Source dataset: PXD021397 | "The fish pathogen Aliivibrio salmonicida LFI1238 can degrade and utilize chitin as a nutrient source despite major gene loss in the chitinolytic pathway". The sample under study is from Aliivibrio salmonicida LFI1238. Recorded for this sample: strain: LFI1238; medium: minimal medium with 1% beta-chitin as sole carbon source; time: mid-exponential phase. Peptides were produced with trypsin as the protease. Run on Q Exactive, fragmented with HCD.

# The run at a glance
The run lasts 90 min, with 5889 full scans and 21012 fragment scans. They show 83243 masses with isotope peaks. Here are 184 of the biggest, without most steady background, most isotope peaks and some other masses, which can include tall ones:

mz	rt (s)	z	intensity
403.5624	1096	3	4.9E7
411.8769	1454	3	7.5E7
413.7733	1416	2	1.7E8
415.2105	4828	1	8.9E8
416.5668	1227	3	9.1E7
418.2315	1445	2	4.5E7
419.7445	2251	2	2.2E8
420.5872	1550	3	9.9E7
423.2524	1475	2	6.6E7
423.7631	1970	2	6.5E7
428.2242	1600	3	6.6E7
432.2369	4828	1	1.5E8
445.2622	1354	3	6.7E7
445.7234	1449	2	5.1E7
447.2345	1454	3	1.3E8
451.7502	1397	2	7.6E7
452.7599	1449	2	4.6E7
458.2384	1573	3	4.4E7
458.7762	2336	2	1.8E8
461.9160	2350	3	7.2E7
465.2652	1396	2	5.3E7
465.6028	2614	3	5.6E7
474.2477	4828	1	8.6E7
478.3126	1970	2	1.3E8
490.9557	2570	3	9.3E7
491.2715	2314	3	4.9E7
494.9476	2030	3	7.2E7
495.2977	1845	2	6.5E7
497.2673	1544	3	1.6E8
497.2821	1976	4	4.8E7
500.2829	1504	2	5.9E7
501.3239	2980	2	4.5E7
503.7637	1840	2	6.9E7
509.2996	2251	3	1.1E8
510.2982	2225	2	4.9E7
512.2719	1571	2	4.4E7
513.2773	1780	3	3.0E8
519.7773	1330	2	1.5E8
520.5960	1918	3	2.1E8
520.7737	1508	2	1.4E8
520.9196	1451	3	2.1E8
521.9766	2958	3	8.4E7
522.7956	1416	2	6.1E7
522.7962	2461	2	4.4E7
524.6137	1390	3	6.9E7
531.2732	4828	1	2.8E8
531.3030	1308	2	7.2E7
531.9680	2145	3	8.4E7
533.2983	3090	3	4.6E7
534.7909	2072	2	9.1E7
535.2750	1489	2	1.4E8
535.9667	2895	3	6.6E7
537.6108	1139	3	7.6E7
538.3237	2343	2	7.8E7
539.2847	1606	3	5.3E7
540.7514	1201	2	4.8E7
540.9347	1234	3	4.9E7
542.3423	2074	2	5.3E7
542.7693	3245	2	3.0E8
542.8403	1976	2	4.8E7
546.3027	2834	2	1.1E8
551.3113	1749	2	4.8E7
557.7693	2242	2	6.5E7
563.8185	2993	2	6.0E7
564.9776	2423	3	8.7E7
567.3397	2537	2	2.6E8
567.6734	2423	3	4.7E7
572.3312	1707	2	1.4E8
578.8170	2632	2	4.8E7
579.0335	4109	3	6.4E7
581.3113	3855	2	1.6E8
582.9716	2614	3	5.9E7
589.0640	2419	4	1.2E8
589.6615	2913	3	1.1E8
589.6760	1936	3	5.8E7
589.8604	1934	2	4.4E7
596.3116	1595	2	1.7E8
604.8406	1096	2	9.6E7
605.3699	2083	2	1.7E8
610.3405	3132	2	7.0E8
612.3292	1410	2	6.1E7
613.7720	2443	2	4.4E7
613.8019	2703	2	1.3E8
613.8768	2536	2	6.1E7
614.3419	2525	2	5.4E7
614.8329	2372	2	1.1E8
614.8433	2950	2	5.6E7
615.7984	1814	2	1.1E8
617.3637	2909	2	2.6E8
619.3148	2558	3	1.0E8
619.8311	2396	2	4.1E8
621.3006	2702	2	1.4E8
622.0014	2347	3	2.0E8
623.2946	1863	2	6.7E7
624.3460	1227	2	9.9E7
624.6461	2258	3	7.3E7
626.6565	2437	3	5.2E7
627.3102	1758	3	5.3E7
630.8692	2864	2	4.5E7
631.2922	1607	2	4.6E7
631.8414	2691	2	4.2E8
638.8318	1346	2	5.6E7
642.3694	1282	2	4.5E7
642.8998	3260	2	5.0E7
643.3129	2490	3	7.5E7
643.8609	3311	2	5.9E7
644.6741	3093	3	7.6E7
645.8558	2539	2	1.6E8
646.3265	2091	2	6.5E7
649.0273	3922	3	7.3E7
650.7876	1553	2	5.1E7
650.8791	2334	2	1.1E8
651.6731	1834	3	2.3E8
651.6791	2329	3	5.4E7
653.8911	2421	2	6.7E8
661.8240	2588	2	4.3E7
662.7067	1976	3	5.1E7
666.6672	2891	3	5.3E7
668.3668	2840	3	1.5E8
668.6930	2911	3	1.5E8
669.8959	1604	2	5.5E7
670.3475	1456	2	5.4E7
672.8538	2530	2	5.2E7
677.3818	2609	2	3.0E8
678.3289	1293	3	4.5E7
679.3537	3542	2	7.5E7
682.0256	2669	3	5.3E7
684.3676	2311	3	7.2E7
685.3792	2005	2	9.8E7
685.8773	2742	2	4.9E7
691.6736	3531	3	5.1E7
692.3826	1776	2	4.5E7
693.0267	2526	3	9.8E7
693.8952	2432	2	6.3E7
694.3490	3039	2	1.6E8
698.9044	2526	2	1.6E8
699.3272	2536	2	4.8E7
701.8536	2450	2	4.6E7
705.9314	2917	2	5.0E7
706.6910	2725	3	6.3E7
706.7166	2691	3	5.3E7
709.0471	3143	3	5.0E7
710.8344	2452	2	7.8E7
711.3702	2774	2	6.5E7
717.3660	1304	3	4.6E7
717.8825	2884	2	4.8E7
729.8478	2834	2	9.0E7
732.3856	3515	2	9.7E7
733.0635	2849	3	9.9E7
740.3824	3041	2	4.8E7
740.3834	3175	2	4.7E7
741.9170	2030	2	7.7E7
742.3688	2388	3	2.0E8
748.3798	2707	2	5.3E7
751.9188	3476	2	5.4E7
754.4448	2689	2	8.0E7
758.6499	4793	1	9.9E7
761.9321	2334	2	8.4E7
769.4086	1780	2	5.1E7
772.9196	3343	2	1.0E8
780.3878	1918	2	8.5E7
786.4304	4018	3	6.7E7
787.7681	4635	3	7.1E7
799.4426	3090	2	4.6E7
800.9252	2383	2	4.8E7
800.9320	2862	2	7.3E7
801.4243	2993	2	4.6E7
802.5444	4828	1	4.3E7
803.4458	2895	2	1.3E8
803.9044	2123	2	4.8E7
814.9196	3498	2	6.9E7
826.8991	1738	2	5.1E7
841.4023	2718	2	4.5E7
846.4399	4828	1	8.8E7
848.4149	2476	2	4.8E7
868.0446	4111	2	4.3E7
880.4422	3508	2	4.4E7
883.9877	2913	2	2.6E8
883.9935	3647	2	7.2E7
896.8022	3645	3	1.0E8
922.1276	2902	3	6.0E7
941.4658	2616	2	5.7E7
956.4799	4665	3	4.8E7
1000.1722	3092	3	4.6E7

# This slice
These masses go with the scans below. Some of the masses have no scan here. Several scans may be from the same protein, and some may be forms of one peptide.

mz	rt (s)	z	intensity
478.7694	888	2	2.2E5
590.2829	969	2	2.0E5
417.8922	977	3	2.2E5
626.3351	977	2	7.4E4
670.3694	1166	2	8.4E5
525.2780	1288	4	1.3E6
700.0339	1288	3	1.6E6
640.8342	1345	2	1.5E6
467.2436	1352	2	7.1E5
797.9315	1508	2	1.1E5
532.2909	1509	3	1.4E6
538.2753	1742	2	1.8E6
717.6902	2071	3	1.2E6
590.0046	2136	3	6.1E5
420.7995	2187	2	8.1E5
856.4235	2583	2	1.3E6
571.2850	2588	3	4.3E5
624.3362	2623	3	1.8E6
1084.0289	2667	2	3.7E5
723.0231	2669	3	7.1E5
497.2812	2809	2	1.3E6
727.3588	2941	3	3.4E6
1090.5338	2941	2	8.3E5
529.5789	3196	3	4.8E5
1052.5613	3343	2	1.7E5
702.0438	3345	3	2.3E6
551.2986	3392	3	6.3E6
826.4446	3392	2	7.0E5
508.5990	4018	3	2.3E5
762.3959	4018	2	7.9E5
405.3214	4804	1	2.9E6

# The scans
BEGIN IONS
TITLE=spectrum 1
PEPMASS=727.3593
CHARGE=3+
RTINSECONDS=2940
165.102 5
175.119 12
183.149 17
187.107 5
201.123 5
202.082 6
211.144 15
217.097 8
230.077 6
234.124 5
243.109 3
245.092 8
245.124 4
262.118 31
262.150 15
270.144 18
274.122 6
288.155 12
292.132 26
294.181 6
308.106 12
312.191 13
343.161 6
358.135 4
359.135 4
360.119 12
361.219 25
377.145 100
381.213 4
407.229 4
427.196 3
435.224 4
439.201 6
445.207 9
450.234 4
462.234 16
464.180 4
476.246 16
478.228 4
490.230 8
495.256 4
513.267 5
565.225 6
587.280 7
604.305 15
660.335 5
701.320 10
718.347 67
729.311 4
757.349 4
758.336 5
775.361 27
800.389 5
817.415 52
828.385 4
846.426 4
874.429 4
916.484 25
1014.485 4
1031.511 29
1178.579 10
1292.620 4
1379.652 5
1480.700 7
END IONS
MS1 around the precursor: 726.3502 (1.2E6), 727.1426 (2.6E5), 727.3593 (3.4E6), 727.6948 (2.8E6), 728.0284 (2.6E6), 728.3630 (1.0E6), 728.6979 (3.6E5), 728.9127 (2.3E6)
Peak labels: 175.119 (y1); 262.150 (y2); 361.219 (y3); 476.246 (y4); 604.305 (y5); 718.347 (y6); 817.415 (y7); 916.484 (y8); 1031.511 (y9); 1178.579 (y10); 1292.620 (y11); 1379.652 (y12); 1480.700 (y13); 262.118 (b2); 377.145 (b3); 490.230 (b4); 587.280 (b5); 245.124 (y2-NH3); 701.320 (y6-NH3); 800.389 (y7-NH3); 450.234 (y8-NH3++); 1014.485 (y9-NH3); 245.092 (b2-NH3); 359.135 (b3-H2O); 360.119 (b3-NH3); 234.124 (a2); 462.234 (a4); 183.149 (IP-CO internal); 187.107 (VS internal); 202.082 (SN internal); 211.144 (IP internal); 230.077 (ND internal); 243.109 (NQ internal); 294.181 (PLT-H2O internal); 312.191 (PLT internal); 343.161 (NDI internal); 358.135 (NQD internal); 464.180 (SNFD internal); 513.267 (PLTSN internal); 660.335 (PLTSNF internal)
Call: FNDIPLTSNFDVVNQDVSR
Match confidence: 0.99

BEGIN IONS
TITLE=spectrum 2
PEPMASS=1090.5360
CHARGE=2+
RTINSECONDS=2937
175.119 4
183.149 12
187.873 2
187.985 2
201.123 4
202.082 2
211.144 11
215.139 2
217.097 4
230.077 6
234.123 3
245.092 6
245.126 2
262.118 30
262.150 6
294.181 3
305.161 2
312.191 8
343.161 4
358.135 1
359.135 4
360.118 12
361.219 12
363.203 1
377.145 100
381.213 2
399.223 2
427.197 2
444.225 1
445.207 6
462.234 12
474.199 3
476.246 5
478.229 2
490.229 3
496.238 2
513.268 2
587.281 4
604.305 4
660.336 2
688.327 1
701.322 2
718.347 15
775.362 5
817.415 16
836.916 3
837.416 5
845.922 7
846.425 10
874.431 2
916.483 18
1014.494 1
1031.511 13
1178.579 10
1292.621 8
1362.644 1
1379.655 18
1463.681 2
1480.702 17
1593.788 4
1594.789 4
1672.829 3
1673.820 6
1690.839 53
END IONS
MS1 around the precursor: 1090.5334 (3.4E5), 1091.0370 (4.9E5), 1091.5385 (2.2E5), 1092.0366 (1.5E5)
The same neutral mass as scan 1, at another charge and at about the same time. The peaks in common include scan 1's y6, y7, y8, y9, y10, y11, y12 and y13.
Peak labels: 175.119 (y1); 262.150 (y2); 361.219 (y3); 476.246 (y4); 604.305 (y5); 718.347 (y6); 817.415 (y7); 916.483 (y8); 1031.511 (y9); 1178.579 (y10); 1292.621 (y11); 1379.655 (y12); 1480.702 (y13); 1593.788 (y14); 1690.839 (y15); 845.922 (y15++); 262.118 (b2); 377.145 (b3); 490.229 (b4); 587.281 (b5); 245.126 (y2-NH3); 701.322 (y6-NH3); 1463.681 (y13-NH3); 1672.829 (y15-H2O); 1673.820 (y15-NH3); 836.916 (y15-H2O++); 837.416 (y15-NH3++); 245.092 (b2-NH3); 359.135 (b3-H2O); 360.118 (b3-NH3); 234.123 (a2); 462.234 (a4); 183.149 (IP-CO internal); 202.082 (SN internal); 211.144 (IP internal); 215.139 (LT internal); 230.077 (ND internal); 294.181 (PLT-H2O internal); 312.191 (PLT internal); 343.161 (NDI internal); 358.135 (NQD internal); 399.223 (PLTS internal); 513.268 (PLTSN internal); 660.336 (PLTSNF internal); 846.425 (y15++ iso1); 1594.789 (y14 iso1)
Call: FNDIPLTSNFDVVNQDVSR
Match confidence: 0.99

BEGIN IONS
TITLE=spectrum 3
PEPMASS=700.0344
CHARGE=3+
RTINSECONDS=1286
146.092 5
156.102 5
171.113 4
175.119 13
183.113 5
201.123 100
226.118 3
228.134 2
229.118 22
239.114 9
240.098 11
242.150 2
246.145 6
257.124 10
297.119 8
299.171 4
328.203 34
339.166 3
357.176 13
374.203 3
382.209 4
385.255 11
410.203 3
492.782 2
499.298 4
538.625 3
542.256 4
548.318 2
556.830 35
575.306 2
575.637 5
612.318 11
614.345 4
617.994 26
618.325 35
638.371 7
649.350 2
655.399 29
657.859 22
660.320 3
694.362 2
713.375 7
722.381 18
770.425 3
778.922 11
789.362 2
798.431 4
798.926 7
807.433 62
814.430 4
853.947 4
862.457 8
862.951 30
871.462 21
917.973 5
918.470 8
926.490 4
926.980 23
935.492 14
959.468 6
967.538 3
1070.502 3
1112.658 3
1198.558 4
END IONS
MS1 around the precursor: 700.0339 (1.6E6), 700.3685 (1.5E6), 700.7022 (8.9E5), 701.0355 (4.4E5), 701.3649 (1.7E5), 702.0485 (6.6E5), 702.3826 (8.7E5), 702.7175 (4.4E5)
Peak labels: 175.119 (y1); 385.255 (y3); 655.399 (y5); 328.203 (y5++); 770.425 (y6); 492.782 (y8++); 1112.658 (y9); 556.830 (y9++); 614.345 (y10++); 657.859 (y11++); 722.381 (y12++); 778.922 (y13++); 807.433 (y14++); 871.462 (y15++); 935.492 (y16++); 229.118 (b2); 357.176 (b3); 542.256 (b5); 638.371 (y5-NH3); 967.538 (y8-NH3); 548.318 (y9-NH3++); 649.350 (y11-NH3++); 713.375 (y12-H2O++); 798.431 (y14-H2O++); 798.926 (y14-NH3++); 862.457 (y15-H2O++); 862.951 (y15-NH3++); 926.490 (y16-H2O++); 926.980 (y16-NH3++); 339.166 (b3-H2O); 1198.558 (b11-NH3); 201.123 (a2); 694.362 (prec-NH3+++); 171.113 (GL internal); 242.150 (IQ internal); 257.124 (QQ internal); 299.171 (QGL internal)
Call: DIQQGLESDKTLDNRPIR
Match confidence: 0.99

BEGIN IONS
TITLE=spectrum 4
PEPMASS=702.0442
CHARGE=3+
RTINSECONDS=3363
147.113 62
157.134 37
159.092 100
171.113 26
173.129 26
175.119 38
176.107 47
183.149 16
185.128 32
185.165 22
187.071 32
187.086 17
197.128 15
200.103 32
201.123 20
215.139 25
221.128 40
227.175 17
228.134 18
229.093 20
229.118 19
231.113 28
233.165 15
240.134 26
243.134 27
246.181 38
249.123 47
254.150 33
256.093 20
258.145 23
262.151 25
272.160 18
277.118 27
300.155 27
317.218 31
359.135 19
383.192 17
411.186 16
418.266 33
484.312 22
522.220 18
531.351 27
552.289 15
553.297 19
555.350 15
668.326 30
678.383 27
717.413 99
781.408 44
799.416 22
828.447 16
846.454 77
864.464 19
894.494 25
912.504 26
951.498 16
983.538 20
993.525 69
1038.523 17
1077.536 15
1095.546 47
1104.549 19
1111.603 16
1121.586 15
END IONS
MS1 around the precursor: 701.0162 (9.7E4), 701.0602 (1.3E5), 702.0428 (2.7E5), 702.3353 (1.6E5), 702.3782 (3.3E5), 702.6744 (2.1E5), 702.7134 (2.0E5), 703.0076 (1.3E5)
Peak labels: 147.113 (y1); 246.181 (y2); 317.218 (y3); 418.266 (y4); 531.351 (y5); 717.413 (y7); 846.454 (y8); 993.525 (y9); 1121.586 (y10); 187.071 (b2); 300.155 (b3); 799.416 (b7); 912.504 (b8); 983.538 (b9); 1111.603 (b10); 201.123 (y4-NH3++); 828.447 (y8-H2O); 1104.549 (y10-NH3); 552.289 (y10-H2O++); 411.186 (b4-H2O); 668.326 (b6-H2O); 781.408 (b7-H2O); 894.494 (b8-H2O); 272.160 (a3); 157.134 (LA-CO internal); 171.113 (GI internal); 185.128 (LA internal); 197.128 (LT-H2O internal); 200.103 (AQ internal); 215.139 (LT internal); 227.175 (LL internal); 240.134 (EK-H2O internal); 243.134 (IE internal); 249.123 (FE-CO internal); 258.145 (EK internal); 277.118 (FE internal); 484.312 (KELL internal)
Call: EGIEKELLAQFEGELTAVK
Match confidence: 0.99

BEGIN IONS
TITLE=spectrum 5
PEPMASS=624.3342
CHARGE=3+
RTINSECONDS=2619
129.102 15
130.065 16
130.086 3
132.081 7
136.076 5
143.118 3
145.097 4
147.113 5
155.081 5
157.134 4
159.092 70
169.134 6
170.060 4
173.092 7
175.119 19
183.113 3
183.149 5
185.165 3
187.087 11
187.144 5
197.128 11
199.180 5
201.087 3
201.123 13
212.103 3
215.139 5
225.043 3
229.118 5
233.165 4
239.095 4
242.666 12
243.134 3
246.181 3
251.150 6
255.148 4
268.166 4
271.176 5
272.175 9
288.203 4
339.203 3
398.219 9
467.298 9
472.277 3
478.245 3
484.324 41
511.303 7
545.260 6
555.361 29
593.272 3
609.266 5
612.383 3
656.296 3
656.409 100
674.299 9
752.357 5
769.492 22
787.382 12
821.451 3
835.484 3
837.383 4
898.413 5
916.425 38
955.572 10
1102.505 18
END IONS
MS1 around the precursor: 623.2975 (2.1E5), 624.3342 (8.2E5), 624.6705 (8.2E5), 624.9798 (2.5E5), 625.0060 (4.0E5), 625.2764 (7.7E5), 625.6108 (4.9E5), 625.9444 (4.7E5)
Peak labels: 175.119 (y1); 288.203 (y2); 484.324 (y4); 242.666 (y4++); 555.361 (y5); 656.409 (y6); 769.492 (y7); 955.572 (y8); 545.260 (b5); 674.299 (b6); 787.382 (b7); 916.425 (b8); 1102.505 (b9); 271.176 (y2-NH3); 467.298 (y4-NH3); 183.113 (b2-NH3); 898.413 (b8-H2O); 145.097 (TA-CO internal); 155.081 (TA-H2O internal); 169.134 (PV-CO internal); 173.092 (TA internal); 187.144 (IT-CO internal); 197.128 (PV internal); 201.087 (AE internal); 215.139 (IT internal); 243.134 (EL internal); 268.166 (APV internal); 159.092 (Imm-W)
Call: KAETDELEWITAPVIR
Match confidence: 0.99

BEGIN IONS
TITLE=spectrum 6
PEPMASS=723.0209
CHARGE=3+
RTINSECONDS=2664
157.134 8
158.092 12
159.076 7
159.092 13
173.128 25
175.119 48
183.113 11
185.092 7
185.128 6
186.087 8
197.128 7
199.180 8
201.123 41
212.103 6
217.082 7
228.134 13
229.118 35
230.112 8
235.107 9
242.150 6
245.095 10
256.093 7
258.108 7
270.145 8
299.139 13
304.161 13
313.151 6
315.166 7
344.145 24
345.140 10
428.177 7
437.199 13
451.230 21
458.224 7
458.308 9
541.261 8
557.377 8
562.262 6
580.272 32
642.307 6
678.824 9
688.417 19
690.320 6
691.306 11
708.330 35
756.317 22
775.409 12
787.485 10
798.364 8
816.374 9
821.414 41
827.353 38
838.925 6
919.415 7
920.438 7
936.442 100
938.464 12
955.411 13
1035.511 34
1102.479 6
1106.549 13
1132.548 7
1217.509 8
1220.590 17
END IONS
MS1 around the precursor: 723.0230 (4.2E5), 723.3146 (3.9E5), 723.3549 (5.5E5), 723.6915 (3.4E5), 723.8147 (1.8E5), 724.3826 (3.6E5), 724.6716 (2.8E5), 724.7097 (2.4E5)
Peak labels: 175.119 (y1); 304.161 (y2); 451.230 (y3); 580.272 (y4); 708.330 (y5); 821.414 (y6); 936.442 (y7); 1035.511 (y8); 1106.549 (y9); 1220.590 (y10); 229.118 (b2); 458.224 (b5); 1132.548 (b12); 158.092 (y1-NH3); 562.262 (y4-H2O); 690.320 (y5-H2O); 691.306 (y5-NH3); 919.415 (y7-NH3); 541.261 (b6-H2O); 642.307 (b7-H2O); 816.374 (b9-H2O); 201.123 (a2); 159.076 (TG internal); 186.087 (NA internal); 212.103 (TGA-H2O internal); 217.082 (DT internal); 228.134 (LN internal); 230.112 (TGA internal); 242.150 (LQ internal); 258.108 (QE internal); 315.166 (SLN internal); 345.140 (DTGA internal)
Call: IDTGATTSSLNAVDLQEFER
Match confidence: 0.99

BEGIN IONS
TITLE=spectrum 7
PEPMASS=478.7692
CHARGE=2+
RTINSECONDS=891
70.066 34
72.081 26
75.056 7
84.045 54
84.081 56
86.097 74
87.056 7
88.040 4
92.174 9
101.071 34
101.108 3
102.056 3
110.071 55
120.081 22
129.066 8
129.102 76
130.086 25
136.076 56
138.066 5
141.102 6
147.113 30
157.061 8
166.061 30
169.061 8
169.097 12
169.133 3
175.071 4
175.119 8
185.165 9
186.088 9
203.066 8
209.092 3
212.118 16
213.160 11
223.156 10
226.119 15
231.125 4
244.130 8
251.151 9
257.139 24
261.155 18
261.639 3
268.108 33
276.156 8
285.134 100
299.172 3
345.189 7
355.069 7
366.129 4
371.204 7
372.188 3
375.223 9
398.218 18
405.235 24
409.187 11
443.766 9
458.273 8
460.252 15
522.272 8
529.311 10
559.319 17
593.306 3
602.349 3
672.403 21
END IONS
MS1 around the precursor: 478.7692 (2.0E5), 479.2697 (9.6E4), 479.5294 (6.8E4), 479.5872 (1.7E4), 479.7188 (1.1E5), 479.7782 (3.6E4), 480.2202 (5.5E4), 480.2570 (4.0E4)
Peak labels: 147.113 (y1); 261.155 (y2); 460.252 (y4); 559.319 (y5); 672.403 (y6); 405.235 (y7++); 285.134 (b2); 398.218 (b3); 129.102 (y1-H2O); 130.086 (y1-NH3); 244.130 (y2-NH3); 371.204 (y3-H2O); 372.188 (y3-NH3); 257.139 (a2); 185.165 (LV-CO internal); 213.160 (LV internal); 223.156 (HL-CO internal); 251.151 (HL internal); 299.172 (VAQ internal); 72.081 (Imm-V); 84.045 (Imm-Q-NH3); 84.081 (Imm-K-NH3); 86.097 (Imm-L/I); 87.056 (Imm-N); 101.071 (Imm-Q); 101.108 (Imm-K); 110.071 (Imm-H); 120.081 (Imm-F)
Call: FHLVAQNK
Match confidence: 0.99
Further peaks fit a co-eluting peptide: SDYAISM[Oxidation]R, charge 2, m/z 479.72; its peaks: 175.119 (y1); 203.066 (b2); 366.129 (b3); 409.187 (y3); 522.272 (y4); 593.306 (y5)

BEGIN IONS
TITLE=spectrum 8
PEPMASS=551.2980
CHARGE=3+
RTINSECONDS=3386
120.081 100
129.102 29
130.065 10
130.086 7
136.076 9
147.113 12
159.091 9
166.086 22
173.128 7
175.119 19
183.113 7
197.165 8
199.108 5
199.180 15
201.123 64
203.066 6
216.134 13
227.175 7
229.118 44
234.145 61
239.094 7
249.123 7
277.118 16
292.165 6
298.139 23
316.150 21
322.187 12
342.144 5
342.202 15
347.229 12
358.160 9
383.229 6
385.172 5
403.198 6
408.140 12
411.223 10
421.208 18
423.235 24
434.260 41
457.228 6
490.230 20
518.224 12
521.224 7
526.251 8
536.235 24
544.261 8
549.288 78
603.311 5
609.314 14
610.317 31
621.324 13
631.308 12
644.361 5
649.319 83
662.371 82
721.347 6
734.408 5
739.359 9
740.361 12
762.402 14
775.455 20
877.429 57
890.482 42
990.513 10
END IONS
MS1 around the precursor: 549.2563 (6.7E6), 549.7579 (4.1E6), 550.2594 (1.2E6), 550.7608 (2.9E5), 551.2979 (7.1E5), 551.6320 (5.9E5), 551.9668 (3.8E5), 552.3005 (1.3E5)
Peak labels: 147.113 (y1); 234.145 (y2); 347.229 (y3); 434.260 (y4); 549.288 (y5); 662.371 (y6); 775.455 (y7); 890.482 (y8); 292.165 (b2); 421.208 (b3); 536.235 (b4); 649.319 (b5); 762.402 (b6); 877.429 (b7); 990.513 (b8); 129.102 (y1-H2O); 130.086 (y1-NH3); 216.134 (y2-H2O); 644.361 (y6-H2O); 403.198 (b3-H2O); 518.224 (b4-H2O); 631.308 (b5-H2O); 621.324 (a5); 734.408 (a6); 173.128 (SI-CO internal); 183.113 (SI-H2O internal); 199.180 (LI-CO internal); 201.123 (SI internal); 203.066 (DS internal); 227.175 (LI internal); 229.118 (DL internal); 298.139 (IDS-H2O internal); 316.150 (IDS internal); 342.202 (DLI internal); 358.160 (EDL internal); 408.140 (YED internal); 457.228 (DLID internal); 521.224 (YEDL internal); 136.076 (Imm-Y)
Call: KYEDLIDIIDSISK
Match confidence: 0.99

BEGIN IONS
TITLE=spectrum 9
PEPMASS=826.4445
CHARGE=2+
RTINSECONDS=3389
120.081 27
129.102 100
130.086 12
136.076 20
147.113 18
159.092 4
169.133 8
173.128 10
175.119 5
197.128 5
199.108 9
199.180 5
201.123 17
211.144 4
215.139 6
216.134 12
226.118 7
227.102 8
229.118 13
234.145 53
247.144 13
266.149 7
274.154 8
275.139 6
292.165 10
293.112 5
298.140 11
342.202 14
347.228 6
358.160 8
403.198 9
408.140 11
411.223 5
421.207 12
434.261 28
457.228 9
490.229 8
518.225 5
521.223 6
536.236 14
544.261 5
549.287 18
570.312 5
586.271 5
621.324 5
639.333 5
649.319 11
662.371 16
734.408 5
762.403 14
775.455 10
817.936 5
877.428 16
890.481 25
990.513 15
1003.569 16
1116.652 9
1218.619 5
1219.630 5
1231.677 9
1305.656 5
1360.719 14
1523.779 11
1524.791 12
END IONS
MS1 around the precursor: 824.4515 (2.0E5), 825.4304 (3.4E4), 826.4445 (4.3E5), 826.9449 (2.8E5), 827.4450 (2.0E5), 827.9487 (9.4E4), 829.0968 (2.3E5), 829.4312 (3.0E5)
The same neutral mass as scan 8, at another charge and at about the same time. Shared peaks include that scan's y1, y2, y3, y4, y5, y6, y7 and y8.
Peak labels: 147.113 (y1); 234.145 (y2); 347.228 (y3); 434.261 (y4); 549.287 (y5); 662.371 (y6); 775.455 (y7); 890.481 (y8); 1003.569 (y9); 1116.652 (y10); 1231.677 (y11); 1360.719 (y12); 1523.779 (y13); 292.165 (b2); 421.207 (b3); 536.236 (b4); 649.319 (b5); 762.403 (b6); 877.428 (b7); 990.513 (b8); 1218.619 (b10); 1305.656 (b11); 129.102 (y1-H2O); 130.086 (y1-NH3); 216.134 (y2-H2O); 274.154 (b2-H2O); 275.139 (b2-NH3); 403.198 (b3-H2O); 518.225 (b4-H2O); 621.324 (a5); 734.408 (a6); 817.936 (prec-NH3++); 173.128 (SI-CO internal); 201.123 (SI internal); 229.118 (DL internal); 293.112 (YE internal); 342.202 (DLI internal); 358.160 (EDL internal); 408.140 (YED internal); 457.228 (DLID internal); 521.223 (YEDL internal); 136.076 (Imm-Y); 1219.630 (b10 iso1); 1524.791 (y13 iso1)
Call: KYEDLIDIIDSISK
Match confidence: 0.99

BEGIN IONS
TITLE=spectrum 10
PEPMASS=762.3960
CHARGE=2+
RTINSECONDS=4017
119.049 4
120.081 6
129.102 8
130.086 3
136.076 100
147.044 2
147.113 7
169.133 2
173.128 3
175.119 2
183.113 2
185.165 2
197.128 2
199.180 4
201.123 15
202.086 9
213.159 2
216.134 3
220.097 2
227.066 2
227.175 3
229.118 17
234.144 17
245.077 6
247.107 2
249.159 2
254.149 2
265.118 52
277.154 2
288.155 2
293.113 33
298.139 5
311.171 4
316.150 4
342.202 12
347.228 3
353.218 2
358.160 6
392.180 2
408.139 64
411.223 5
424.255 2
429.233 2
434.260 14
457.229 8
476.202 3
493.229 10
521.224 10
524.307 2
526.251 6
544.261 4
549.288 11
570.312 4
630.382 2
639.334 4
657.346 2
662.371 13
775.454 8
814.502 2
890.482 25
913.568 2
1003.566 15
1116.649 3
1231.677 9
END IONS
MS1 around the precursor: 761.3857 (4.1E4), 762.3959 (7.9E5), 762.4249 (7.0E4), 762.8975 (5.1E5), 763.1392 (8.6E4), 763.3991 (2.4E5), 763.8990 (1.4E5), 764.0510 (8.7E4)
Relative to scan 8, this peptide measures about 128.09 Da lighter. The peaks in common include that scan's y1, y2, y3, y4, y5, y6, y7 and y8. Moved by the same mass: scan 8's b3 to 293.113 (b2 here), b4 to 408.139 (b3 here), b5 to 521.224 (b4 here).
Peak labels: 147.113 (y1); 234.144 (y2); 347.228 (y3); 434.260 (y4); 549.288 (y5); 662.371 (y6); 775.454 (y7); 890.482 (y8); 1003.566 (y9); 1116.649 (y10); 1231.677 (y11); 293.113 (b2); 408.139 (b3); 521.224 (b4); 129.102 (y1-H2O); 130.086 (y1-NH3); 216.134 (y2-H2O); 265.118 (a2); 493.229 (a4); 173.128 (SI-CO internal); 183.113 (SI-H2O internal); 199.180 (LI-CO internal); 201.123 (SI internal); 227.066 (ED-H2O internal); 227.175 (LI internal); 229.118 (DL internal); 245.077 (ED internal); 288.155 (SIS internal); 298.139 (IDS-H2O internal); 316.150 (IDS internal); 342.202 (DLI internal); 358.160 (EDL internal); 429.233 (IIDS internal); 457.229 (DLID internal); 136.076 (Imm-Y)
Call: YEDLIDIIDSISK
Match confidence: 0.99

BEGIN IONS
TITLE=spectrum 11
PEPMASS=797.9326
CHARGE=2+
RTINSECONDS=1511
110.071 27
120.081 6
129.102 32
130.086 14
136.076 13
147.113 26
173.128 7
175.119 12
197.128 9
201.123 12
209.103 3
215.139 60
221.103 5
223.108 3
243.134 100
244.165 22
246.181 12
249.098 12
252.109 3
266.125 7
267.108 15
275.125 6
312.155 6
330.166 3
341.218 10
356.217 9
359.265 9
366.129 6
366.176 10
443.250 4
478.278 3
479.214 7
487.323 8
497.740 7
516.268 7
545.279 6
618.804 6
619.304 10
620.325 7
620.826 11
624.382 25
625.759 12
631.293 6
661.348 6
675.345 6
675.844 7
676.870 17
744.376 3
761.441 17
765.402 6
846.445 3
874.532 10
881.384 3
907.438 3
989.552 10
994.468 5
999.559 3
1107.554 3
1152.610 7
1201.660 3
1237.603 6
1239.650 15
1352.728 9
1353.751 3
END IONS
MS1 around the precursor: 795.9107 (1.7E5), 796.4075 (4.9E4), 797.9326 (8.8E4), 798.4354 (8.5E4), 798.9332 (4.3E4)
Peak labels: 147.113 (y1); 246.181 (y2); 359.265 (y3); 487.323 (y4); 624.382 (y5); 761.441 (y6); 874.532 (y7); 989.552 (y8); 1152.610 (y9); 1239.650 (y10); 620.325 (y10++); 1352.728 (y11); 676.870 (y11++); 243.134 (b2); 356.217 (b3); 443.250 (b4); 618.804 (b10++); 675.345 (b11++); 129.102 (y1-H2O); 130.086 (y1-NH3); 215.139 (a2); 173.128 (LS-CO internal); 201.123 (LS internal); 266.125 (HQ internal); 275.125 (HH internal); 312.155 (ELS-H2O internal); 330.166 (ELS internal); 341.218 (QLV internal); 366.129 (SYD internal); 366.176 (DIH internal); 478.278 (HQLV internal); 479.214 (LSYD internal); 516.268 (IHHQ internal); 110.071 (Imm-H); 136.076 (Imm-Y); 620.826 (y10++ iso1); 675.844 (b11++ iso1)
Call: LELSYDIHHQLVK
Match confidence: 0.99

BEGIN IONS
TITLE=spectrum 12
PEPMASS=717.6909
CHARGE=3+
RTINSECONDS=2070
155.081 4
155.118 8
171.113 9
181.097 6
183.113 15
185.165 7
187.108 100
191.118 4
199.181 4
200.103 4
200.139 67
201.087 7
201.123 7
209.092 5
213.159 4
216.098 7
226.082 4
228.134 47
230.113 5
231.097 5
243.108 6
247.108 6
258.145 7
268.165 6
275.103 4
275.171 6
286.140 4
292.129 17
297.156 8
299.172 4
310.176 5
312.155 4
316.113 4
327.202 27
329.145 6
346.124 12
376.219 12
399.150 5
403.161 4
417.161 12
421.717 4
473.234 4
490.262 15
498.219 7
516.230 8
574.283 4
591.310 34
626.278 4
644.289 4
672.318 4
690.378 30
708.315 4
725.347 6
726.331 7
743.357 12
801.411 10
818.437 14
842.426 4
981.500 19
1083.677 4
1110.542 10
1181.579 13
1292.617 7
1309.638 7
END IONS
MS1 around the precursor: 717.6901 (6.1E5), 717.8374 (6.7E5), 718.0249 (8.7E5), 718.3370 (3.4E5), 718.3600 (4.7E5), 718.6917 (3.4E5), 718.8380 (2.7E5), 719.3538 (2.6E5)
Peak labels: 275.171 (y2); 376.219 (y3); 490.262 (y4); 591.310 (y5); 690.378 (y6); 818.437 (y7); 981.500 (y8); 1110.542 (y9); 1181.579 (y10); 1309.638 (y11); 228.134 (b2); 327.202 (b3); 672.318 (b6); 743.357 (b7); 842.426 (b8); 258.145 (y2-NH3); 473.234 (y4-NH3); 574.283 (y5-NH3); 801.411 (y7-NH3); 1292.617 (y11-NH3); 310.176 (b3-NH3); 725.347 (b7-H2O); 726.331 (b7-NH3); 200.139 (a2); 171.113 (AV internal); 183.113 (VT-H2O internal); 185.165 (LV-CO internal); 200.103 (QA internal); 201.087 (AE internal); 201.123 (VT internal); 213.159 (LV internal); 216.098 (TN internal); 230.113 (TQ internal); 231.097 (TE internal); 286.140 (DAV internal); 292.129 (YQ internal); 299.172 (AVQ internal); 316.113 (EDA internal); 329.145 (QAE internal); 346.124 (TED internal); 417.161 (TEDA internal)
Call: NLVTEDAVQAEYQVTNTQK
Match confidence: 0.99

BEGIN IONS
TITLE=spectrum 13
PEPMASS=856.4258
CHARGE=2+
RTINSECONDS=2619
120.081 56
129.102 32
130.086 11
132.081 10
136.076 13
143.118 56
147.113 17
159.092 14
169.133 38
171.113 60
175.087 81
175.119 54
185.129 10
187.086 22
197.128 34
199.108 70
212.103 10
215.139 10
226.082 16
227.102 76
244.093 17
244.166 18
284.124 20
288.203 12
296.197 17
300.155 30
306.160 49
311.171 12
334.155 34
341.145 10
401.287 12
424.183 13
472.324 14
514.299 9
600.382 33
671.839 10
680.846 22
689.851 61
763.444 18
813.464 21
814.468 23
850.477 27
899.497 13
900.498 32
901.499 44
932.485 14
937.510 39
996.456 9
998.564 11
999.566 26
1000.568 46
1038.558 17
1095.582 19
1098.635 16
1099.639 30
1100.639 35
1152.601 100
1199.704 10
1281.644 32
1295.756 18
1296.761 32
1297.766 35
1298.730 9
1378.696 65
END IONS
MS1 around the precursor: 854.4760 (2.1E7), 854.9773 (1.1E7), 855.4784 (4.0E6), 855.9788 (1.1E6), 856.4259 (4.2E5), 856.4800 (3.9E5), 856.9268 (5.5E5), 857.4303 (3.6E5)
Peak labels: 175.119 (y1); 288.203 (y2); 401.287 (y3); 472.324 (y4); 600.382 (y5); 763.444 (y6); 850.477 (y7); 937.510 (y8); 1038.558 (y9); 1095.582 (y10); 1152.601 (y11); 1281.644 (y12); 1378.696 (y13); 689.851 (y13++); 334.155 (b2); 680.846 (y13-H2O++); 306.160 (a2); 226.082 (EGG-H2O internal); 244.093 (EGG internal); 284.124 (PEG internal); 341.145 (PEGG internal); 120.081 (Imm-F); 136.076 (Imm-Y); 159.092 (Imm-W)
Call: FWPEGGTSSYQALIR
Match confidence: 0.99

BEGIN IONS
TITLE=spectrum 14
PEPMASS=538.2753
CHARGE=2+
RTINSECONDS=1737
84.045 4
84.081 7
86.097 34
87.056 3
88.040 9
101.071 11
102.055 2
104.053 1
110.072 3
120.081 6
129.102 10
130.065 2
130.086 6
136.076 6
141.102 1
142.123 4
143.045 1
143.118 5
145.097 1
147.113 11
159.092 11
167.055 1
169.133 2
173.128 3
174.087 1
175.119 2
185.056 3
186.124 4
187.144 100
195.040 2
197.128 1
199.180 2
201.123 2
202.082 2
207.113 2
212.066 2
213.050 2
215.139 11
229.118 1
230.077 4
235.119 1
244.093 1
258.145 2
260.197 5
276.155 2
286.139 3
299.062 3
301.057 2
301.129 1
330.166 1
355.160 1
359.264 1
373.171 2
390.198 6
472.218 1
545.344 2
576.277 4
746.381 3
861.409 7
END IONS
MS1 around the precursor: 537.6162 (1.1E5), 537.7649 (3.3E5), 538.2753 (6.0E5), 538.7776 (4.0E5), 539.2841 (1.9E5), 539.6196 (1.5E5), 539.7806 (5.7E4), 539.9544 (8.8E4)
Peak labels: 147.113 (y1); 276.155 (y2); 390.198 (y3); 576.277 (y4); 746.381 (y6); 861.409 (y7); 215.139 (b2); 330.166 (b3); 129.102 (y1-H2O); 130.086 (y1-NH3); 258.145 (y2-H2O); 373.171 (y3-NH3); 197.128 (b2-H2O); 187.144 (a2); 201.123 (ID-CO internal); 229.118 (ID internal); 244.093 (NE internal); 286.139 (IDG internal); 301.129 (WN internal); 472.218 (DGLW internal); 84.045 (Imm-E-H2O); 84.081 (Imm-K-NH3); 86.097 (Imm-L/I); 87.056 (Imm-N); 88.040 (Imm-D); 102.055 (Imm-E); 159.092 (Imm-W)
Call: TIDGLWNEK
Match confidence: 0.99

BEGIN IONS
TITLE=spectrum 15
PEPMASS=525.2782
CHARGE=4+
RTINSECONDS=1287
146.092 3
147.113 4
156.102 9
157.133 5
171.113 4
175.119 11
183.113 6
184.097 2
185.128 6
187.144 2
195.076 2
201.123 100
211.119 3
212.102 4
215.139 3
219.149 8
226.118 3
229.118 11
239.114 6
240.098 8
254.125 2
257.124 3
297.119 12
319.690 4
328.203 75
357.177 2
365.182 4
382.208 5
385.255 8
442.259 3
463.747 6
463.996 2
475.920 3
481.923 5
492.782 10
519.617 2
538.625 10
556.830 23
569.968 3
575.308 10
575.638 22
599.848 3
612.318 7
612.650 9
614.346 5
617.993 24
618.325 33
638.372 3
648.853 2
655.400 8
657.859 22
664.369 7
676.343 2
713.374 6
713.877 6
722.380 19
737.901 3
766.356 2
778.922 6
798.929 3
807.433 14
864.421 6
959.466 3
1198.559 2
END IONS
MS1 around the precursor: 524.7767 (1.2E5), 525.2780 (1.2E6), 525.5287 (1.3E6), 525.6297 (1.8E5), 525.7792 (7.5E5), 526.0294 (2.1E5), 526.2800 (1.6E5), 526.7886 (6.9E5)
Same neutral mass as scan 3, at another charge and at about the same time. Shared peaks include that scan's y5++, y8++, y9++, y10++, y11++, y12++, y13++ and y14++.
Peak labels: 175.119 (y1); 385.255 (y3); 655.400 (y5); 328.203 (y5++); 442.259 (y7++); 492.782 (y8++); 556.830 (y9++); 614.346 (y10++); 657.859 (y11++); 722.380 (y12++); 481.923 (y12+++); 778.922 (y13++); 519.617 (y13+++); 807.433 (y14++); 538.625 (y14+++); 229.118 (b2); 357.177 (b3); 638.372 (y5-NH3); 319.690 (y5-NH3++); 648.853 (y11-H2O++); 713.374 (y12-H2O++); 1198.559 (b11-NH3); 201.123 (a2); 171.113 (GL internal); 187.144 (TL-CO internal); 215.139 (TL internal); 257.124 (QQ internal); 713.877 (y12-H2O++ iso1)
Call: DIQQGLESDKTLDNRPIR
Match confidence: 0.99

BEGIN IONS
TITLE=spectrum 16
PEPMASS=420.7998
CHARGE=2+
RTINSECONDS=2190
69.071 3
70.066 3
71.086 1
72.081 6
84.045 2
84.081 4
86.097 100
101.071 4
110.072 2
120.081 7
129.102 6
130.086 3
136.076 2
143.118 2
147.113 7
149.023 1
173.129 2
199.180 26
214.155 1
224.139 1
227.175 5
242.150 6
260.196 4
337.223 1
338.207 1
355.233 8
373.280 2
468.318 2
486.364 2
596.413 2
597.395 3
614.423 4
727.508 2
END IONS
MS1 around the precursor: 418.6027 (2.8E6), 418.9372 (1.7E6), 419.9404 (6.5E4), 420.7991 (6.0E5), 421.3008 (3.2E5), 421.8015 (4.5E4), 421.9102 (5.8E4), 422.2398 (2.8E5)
Peak labels: 147.113 (y1); 260.196 (y2); 373.280 (y3); 486.364 (y4); 614.423 (y5); 727.508 (y6); 227.175 (b2); 355.233 (b3); 468.318 (b4); 129.102 (y1-H2O); 130.086 (y1-NH3); 597.395 (y5-NH3); 337.223 (b3-H2O); 338.207 (b3-NH3); 199.180 (a2); 214.155 (IQ-CO internal); 242.150 (IQ internal); 84.045 (Imm-Q-NH3); 84.081 (Imm-K-NH3); 86.097 (Imm-L/I); 101.071 (Imm-Q)
Call: IIQLLLK
Match confidence: 0.95

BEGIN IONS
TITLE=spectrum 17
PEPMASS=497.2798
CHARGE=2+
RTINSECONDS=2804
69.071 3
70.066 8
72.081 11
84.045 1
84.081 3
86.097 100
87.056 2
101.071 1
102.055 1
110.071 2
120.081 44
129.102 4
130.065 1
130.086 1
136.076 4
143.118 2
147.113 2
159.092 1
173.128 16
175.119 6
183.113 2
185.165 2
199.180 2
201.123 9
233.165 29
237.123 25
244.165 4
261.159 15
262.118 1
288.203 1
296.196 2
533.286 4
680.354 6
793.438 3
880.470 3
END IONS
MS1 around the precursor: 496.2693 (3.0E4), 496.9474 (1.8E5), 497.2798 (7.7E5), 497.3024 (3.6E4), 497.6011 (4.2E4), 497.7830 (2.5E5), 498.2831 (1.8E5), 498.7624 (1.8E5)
Peak labels: 175.119 (y1); 288.203 (y2); 533.286 (y4); 680.354 (y5); 793.438 (y6); 880.470 (y7); 201.123 (b2); 183.113 (b2-H2O); 296.196 (b3-H2O); 173.128 (a2); 233.165 (LF-CO internal); 261.159 (LF internal); 262.118 (FN internal); 86.097 (Imm-L/I); 87.056 (Imm-N); 120.081 (Imm-F)
Call: ISLFNMLR
Match confidence: 0.99

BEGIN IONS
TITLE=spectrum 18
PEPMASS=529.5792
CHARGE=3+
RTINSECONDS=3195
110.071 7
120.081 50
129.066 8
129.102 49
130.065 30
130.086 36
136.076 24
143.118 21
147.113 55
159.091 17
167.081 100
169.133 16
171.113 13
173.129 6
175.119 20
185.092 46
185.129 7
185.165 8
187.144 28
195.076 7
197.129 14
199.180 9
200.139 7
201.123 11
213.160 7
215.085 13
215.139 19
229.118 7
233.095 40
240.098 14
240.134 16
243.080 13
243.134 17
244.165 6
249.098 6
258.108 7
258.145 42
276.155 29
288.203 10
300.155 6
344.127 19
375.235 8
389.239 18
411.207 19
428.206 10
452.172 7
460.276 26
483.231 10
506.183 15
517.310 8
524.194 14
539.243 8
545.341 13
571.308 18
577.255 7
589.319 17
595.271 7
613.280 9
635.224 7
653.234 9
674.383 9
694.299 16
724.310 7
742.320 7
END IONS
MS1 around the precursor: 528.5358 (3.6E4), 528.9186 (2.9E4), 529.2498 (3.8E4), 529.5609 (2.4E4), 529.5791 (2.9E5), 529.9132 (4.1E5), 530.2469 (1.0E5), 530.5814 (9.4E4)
Peak labels: no ion series assigned
Call: no confident match

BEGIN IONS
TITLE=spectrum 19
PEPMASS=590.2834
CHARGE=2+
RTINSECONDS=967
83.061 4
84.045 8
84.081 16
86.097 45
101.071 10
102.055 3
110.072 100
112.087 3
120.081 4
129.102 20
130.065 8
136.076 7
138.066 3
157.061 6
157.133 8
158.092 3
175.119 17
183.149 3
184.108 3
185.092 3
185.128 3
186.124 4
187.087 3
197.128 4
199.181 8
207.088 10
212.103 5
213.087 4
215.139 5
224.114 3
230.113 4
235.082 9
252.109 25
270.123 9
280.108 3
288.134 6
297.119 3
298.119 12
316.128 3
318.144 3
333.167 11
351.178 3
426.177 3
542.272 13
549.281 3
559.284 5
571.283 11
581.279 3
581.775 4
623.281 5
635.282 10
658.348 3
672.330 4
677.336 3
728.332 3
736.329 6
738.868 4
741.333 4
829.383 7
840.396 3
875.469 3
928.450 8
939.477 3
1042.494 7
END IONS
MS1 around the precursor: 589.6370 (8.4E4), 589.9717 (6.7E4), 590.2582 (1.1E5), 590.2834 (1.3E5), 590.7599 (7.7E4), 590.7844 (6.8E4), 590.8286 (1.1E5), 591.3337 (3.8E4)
Peak labels: 175.119 (y1); 542.272 (y4); 728.332 (y6); 829.383 (y7); 928.450 (y8); 1042.494 (y9); 252.109 (b2); 351.178 (b3); 158.092 (y1-NH3); 235.082 (b2-NH3); 333.167 (b3-H2O); 224.114 (a2); 581.279 (prec-H2O++); 110.072 (Imm-H); 112.087 (Imm-R-NH3); 120.081 (Imm-F); 136.076 (Imm-Y)
Call: HNVTADGFYR
Match confidence: 0.99

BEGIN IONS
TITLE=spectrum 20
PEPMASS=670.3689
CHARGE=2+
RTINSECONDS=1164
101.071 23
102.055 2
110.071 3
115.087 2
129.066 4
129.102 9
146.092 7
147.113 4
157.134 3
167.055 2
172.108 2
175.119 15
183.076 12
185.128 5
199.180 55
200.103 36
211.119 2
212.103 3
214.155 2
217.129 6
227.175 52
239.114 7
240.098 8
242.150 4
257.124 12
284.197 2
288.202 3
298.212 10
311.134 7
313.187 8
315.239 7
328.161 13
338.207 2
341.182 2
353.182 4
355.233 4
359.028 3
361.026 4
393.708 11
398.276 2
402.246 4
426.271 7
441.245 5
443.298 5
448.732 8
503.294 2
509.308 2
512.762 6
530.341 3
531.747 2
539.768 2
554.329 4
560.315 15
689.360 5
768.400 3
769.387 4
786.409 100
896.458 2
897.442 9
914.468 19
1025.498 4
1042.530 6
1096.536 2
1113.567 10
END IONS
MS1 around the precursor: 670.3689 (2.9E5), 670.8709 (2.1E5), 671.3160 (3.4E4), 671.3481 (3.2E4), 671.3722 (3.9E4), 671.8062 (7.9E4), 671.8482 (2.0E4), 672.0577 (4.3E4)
Peak labels: 175.119 (y1); 288.202 (y2); 402.246 (y3); 503.294 (y4); 560.315 (y5); 689.360 (y6); 786.409 (y7); 393.708 (y7++); 914.468 (y8); 1042.530 (y9); 1113.567 (y10); 227.175 (b2); 298.212 (b3); 426.271 (b4); 554.329 (b5); 768.400 (y7-H2O); 769.387 (y7-NH3); 896.458 (y8-H2O); 897.442 (y8-NH3); 448.732 (y8-H2O++); 1025.498 (y9-NH3); 512.762 (y9-H2O++); 1096.536 (y10-NH3); 199.180 (a2); 398.276 (a4); 157.134 (LA-CO internal); 172.108 (AQ-CO internal); 185.128 (LA internal); 200.103 (AQ internal); 257.124 (QQ internal); 313.187 (LAQ internal); 328.161 (AQQ internal); 441.245 (LAQQ internal); 101.071 (Imm-Q); 102.055 (Imm-E)
Call: LLAQQPEGTNIR
Match confidence: 0.99

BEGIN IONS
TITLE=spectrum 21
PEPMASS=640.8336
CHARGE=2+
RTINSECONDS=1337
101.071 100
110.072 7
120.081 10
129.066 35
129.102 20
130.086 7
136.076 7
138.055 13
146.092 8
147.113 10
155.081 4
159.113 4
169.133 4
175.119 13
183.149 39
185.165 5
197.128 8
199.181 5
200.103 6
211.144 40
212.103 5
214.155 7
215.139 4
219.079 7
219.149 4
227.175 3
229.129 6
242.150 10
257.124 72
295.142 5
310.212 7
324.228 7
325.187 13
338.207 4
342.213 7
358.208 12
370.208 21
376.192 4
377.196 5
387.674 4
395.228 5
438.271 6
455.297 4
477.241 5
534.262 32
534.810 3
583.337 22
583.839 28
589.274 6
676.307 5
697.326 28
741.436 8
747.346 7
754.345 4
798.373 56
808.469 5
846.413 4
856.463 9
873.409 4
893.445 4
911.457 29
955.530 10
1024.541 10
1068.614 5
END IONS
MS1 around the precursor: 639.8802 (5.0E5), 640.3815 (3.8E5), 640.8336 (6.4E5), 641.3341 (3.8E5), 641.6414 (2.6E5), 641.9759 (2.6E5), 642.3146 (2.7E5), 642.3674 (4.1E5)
Peak labels: 175.119 (y1); 376.192 (y3); 477.241 (y4); 534.262 (y5); 697.326 (y6); 798.373 (y7); 911.457 (y8); 1024.541 (y9); 129.066 (b2); 257.124 (b3); 370.208 (b4); 893.445 (y8-H2O); 101.071 (a2); 229.129 (a3); 342.213 (a4); 197.128 (LT-H2O internal); 199.181 (LL-CO internal); 200.103 (AQ internal); 214.155 (QL-CO internal); 215.139 (LT internal); 227.175 (LL internal); 242.150 (QL internal); 136.076 (Imm-Y)
Call: GAQLLTYGTNSR
Match confidence: 0.99

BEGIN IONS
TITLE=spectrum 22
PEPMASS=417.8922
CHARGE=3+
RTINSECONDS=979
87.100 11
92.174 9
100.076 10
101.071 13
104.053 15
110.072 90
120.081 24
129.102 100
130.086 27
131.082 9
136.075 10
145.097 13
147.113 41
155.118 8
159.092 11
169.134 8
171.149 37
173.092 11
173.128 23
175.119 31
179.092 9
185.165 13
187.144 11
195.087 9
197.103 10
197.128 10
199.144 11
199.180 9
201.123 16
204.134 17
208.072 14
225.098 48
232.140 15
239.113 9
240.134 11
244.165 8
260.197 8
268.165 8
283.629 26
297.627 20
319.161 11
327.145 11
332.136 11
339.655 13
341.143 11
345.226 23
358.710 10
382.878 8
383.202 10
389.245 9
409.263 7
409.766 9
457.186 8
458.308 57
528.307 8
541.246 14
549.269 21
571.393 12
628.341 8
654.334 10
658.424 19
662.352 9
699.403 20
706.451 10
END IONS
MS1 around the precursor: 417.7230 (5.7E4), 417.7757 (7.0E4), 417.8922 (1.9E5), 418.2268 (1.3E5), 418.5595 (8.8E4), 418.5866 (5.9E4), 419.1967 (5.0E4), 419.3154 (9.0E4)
Peak labels: 175.119 (y1); 232.140 (y2); 345.226 (y3); 458.308 (y4); 571.393 (y5); 658.424 (y6); 225.098 (b2); 457.186 (b4); 297.627 (b5++); 341.143 (b6++); 389.245 (y7-H2O++); 332.136 (b6-H2O++); 197.103 (a2); 104.053 (Imm-M); 110.072 (Imm-H)
Call: SHMTHSILLGR
Match confidence: 0.99

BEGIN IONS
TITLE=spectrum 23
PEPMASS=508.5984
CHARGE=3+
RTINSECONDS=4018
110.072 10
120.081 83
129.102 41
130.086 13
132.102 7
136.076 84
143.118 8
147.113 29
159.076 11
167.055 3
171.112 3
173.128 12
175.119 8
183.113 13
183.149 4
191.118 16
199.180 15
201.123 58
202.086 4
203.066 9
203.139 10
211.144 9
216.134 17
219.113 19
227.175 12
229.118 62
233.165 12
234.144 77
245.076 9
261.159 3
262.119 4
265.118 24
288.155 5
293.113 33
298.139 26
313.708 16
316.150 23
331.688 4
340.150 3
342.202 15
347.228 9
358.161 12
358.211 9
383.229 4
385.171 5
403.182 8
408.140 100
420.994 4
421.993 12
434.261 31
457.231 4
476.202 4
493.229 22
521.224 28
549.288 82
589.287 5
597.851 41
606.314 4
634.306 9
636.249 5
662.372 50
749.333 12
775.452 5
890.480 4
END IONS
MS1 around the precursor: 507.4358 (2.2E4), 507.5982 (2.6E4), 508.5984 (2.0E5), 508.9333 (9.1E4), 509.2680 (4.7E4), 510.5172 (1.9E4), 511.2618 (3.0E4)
Same neutral mass as scan 10, at another charge and at about the same time. Recurring here: scan 10's y1, y2, y3, y4, y5, y6, y7 and y8.
Peak labels: 147.113 (y1); 234.144 (y2); 347.228 (y3); 434.261 (y4); 549.288 (y5); 662.372 (y6); 331.688 (y6++); 775.452 (y7); 890.480 (y8); 293.113 (b2); 408.140 (b3); 521.224 (b4); 634.306 (b5); 749.333 (b6); 129.102 (y1-H2O); 130.086 (y1-NH3); 216.134 (y2-H2O); 265.118 (a2); 493.229 (a4); 606.314 (a5); 173.128 (SI-CO internal); 183.113 (SI-H2O internal); 199.180 (LI-CO internal); 201.123 (SI internal); 203.066 (DS internal); 227.175 (LI internal); 229.118 (DL internal); 245.076 (ED internal); 288.155 (SIS internal); 298.139 (IDS-H2O internal); 316.150 (IDS internal); 340.150 (EDL-H2O internal); 342.202 (DLI internal); 358.161 (EDL internal); 403.182 (DSIS internal); 457.231 (DLID internal); 136.076 (Imm-Y)
Call: YEDLIDIIDSISK
Match confidence: 0.99

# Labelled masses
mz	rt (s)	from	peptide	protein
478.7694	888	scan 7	FHLVAQNK	Lipoprotein (B6EGI8)
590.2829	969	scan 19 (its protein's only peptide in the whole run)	HNVTADGFYR	rpmF (rests on one peptide)
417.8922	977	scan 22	SHMTHSILLGR	Lipoprotein (B6EGI8)
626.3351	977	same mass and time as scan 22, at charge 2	SHMTHSILLGR	Lipoprotein (B6EGI8)
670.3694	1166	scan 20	LLAQQPEGTNIR	nfuA
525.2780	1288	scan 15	DIQQGLESDKTLDNRPIR	tadG
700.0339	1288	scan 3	DIQQGLESDKTLDNRPIR	tadG
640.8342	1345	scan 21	GAQLLTYGTNSR	tadG
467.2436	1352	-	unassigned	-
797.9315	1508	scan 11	LELSYDIHHQLVK	N-acetylneuraminic acid synthase (B6EPC6)
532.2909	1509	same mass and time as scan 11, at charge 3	LELSYDIHHQLVK	N-acetylneuraminic acid synthase (B6EPC6)
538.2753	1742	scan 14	TIDGLWNEK	tadG
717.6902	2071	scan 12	NLVTEDAVQAEYQVTNTQK	N-acetylneuraminic acid synthase (B6EPC6)
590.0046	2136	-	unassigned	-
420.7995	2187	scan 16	IIQLLLK	fliM
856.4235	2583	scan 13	FWPEGGTSSYQALIR	tadG
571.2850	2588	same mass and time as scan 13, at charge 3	FWPEGGTSSYQALIR	tadG
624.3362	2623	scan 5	KAETDELEWITAPVIR	Lipoprotein (B6EGI8)
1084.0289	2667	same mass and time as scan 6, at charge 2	IDTGATTSSLNAVDLQEFER	Lipoprotein (B6EGI8)
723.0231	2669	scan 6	IDTGATTSSLNAVDLQEFER	Lipoprotein (B6EGI8)
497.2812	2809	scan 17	ISLFNMLR	fliM
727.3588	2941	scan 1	FNDIPLTSNFDVVNQDVSR	tadG
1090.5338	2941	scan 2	FNDIPLTSNFDVVNQDVSR	tadG
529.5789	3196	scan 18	unassigned	-
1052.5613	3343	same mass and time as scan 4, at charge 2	EGIEKELLAQFEGELTAVK	nfuA
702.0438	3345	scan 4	EGIEKELLAQFEGELTAVK	nfuA
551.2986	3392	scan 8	KYEDLIDIIDSISK	tadG
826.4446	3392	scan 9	KYEDLIDIIDSISK	tadG
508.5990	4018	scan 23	YEDLIDIIDSISK	tadG
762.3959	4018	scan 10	YEDLIDIIDSISK	tadG
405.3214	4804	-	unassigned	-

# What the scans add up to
- Scans 1, 2, 3, 8, 9, 10, 13, 14, 15, 21 and 23: 7 peptides of Membrane associated secretion system protein (tadG, B6ER02). These scans cover residues 184-197, 258-266, 280-325 and 353-370 of its 422 residues.
- Scans 4 and 20: 2 peptides of Fe/S biogenesis protein NfuA (nfuA, B6ENV8). These scans cover residues 17-28 and 163-181 of its 194 residues.
- Scans 5, 6, 7 and 22: 4 peptides of Lipoprotein (VSAL_I1883, B6EGI8). These scans cover residues 137-156, 164-187 and 226-236 of its 256 residues.
- Scans 11 and 12: 2 peptides of N-acetylneuraminic acid synthase (VSAL_I0169, B6EPC6). These scans cover residues 43-61 and 72-84 of its 357 residues.
- Scans 16 and 17: 2 peptides of Flagellar motor switch protein FliM (fliM, B6EJD1). These scans cover residues 66-73 and 152-158 of its 343 residues.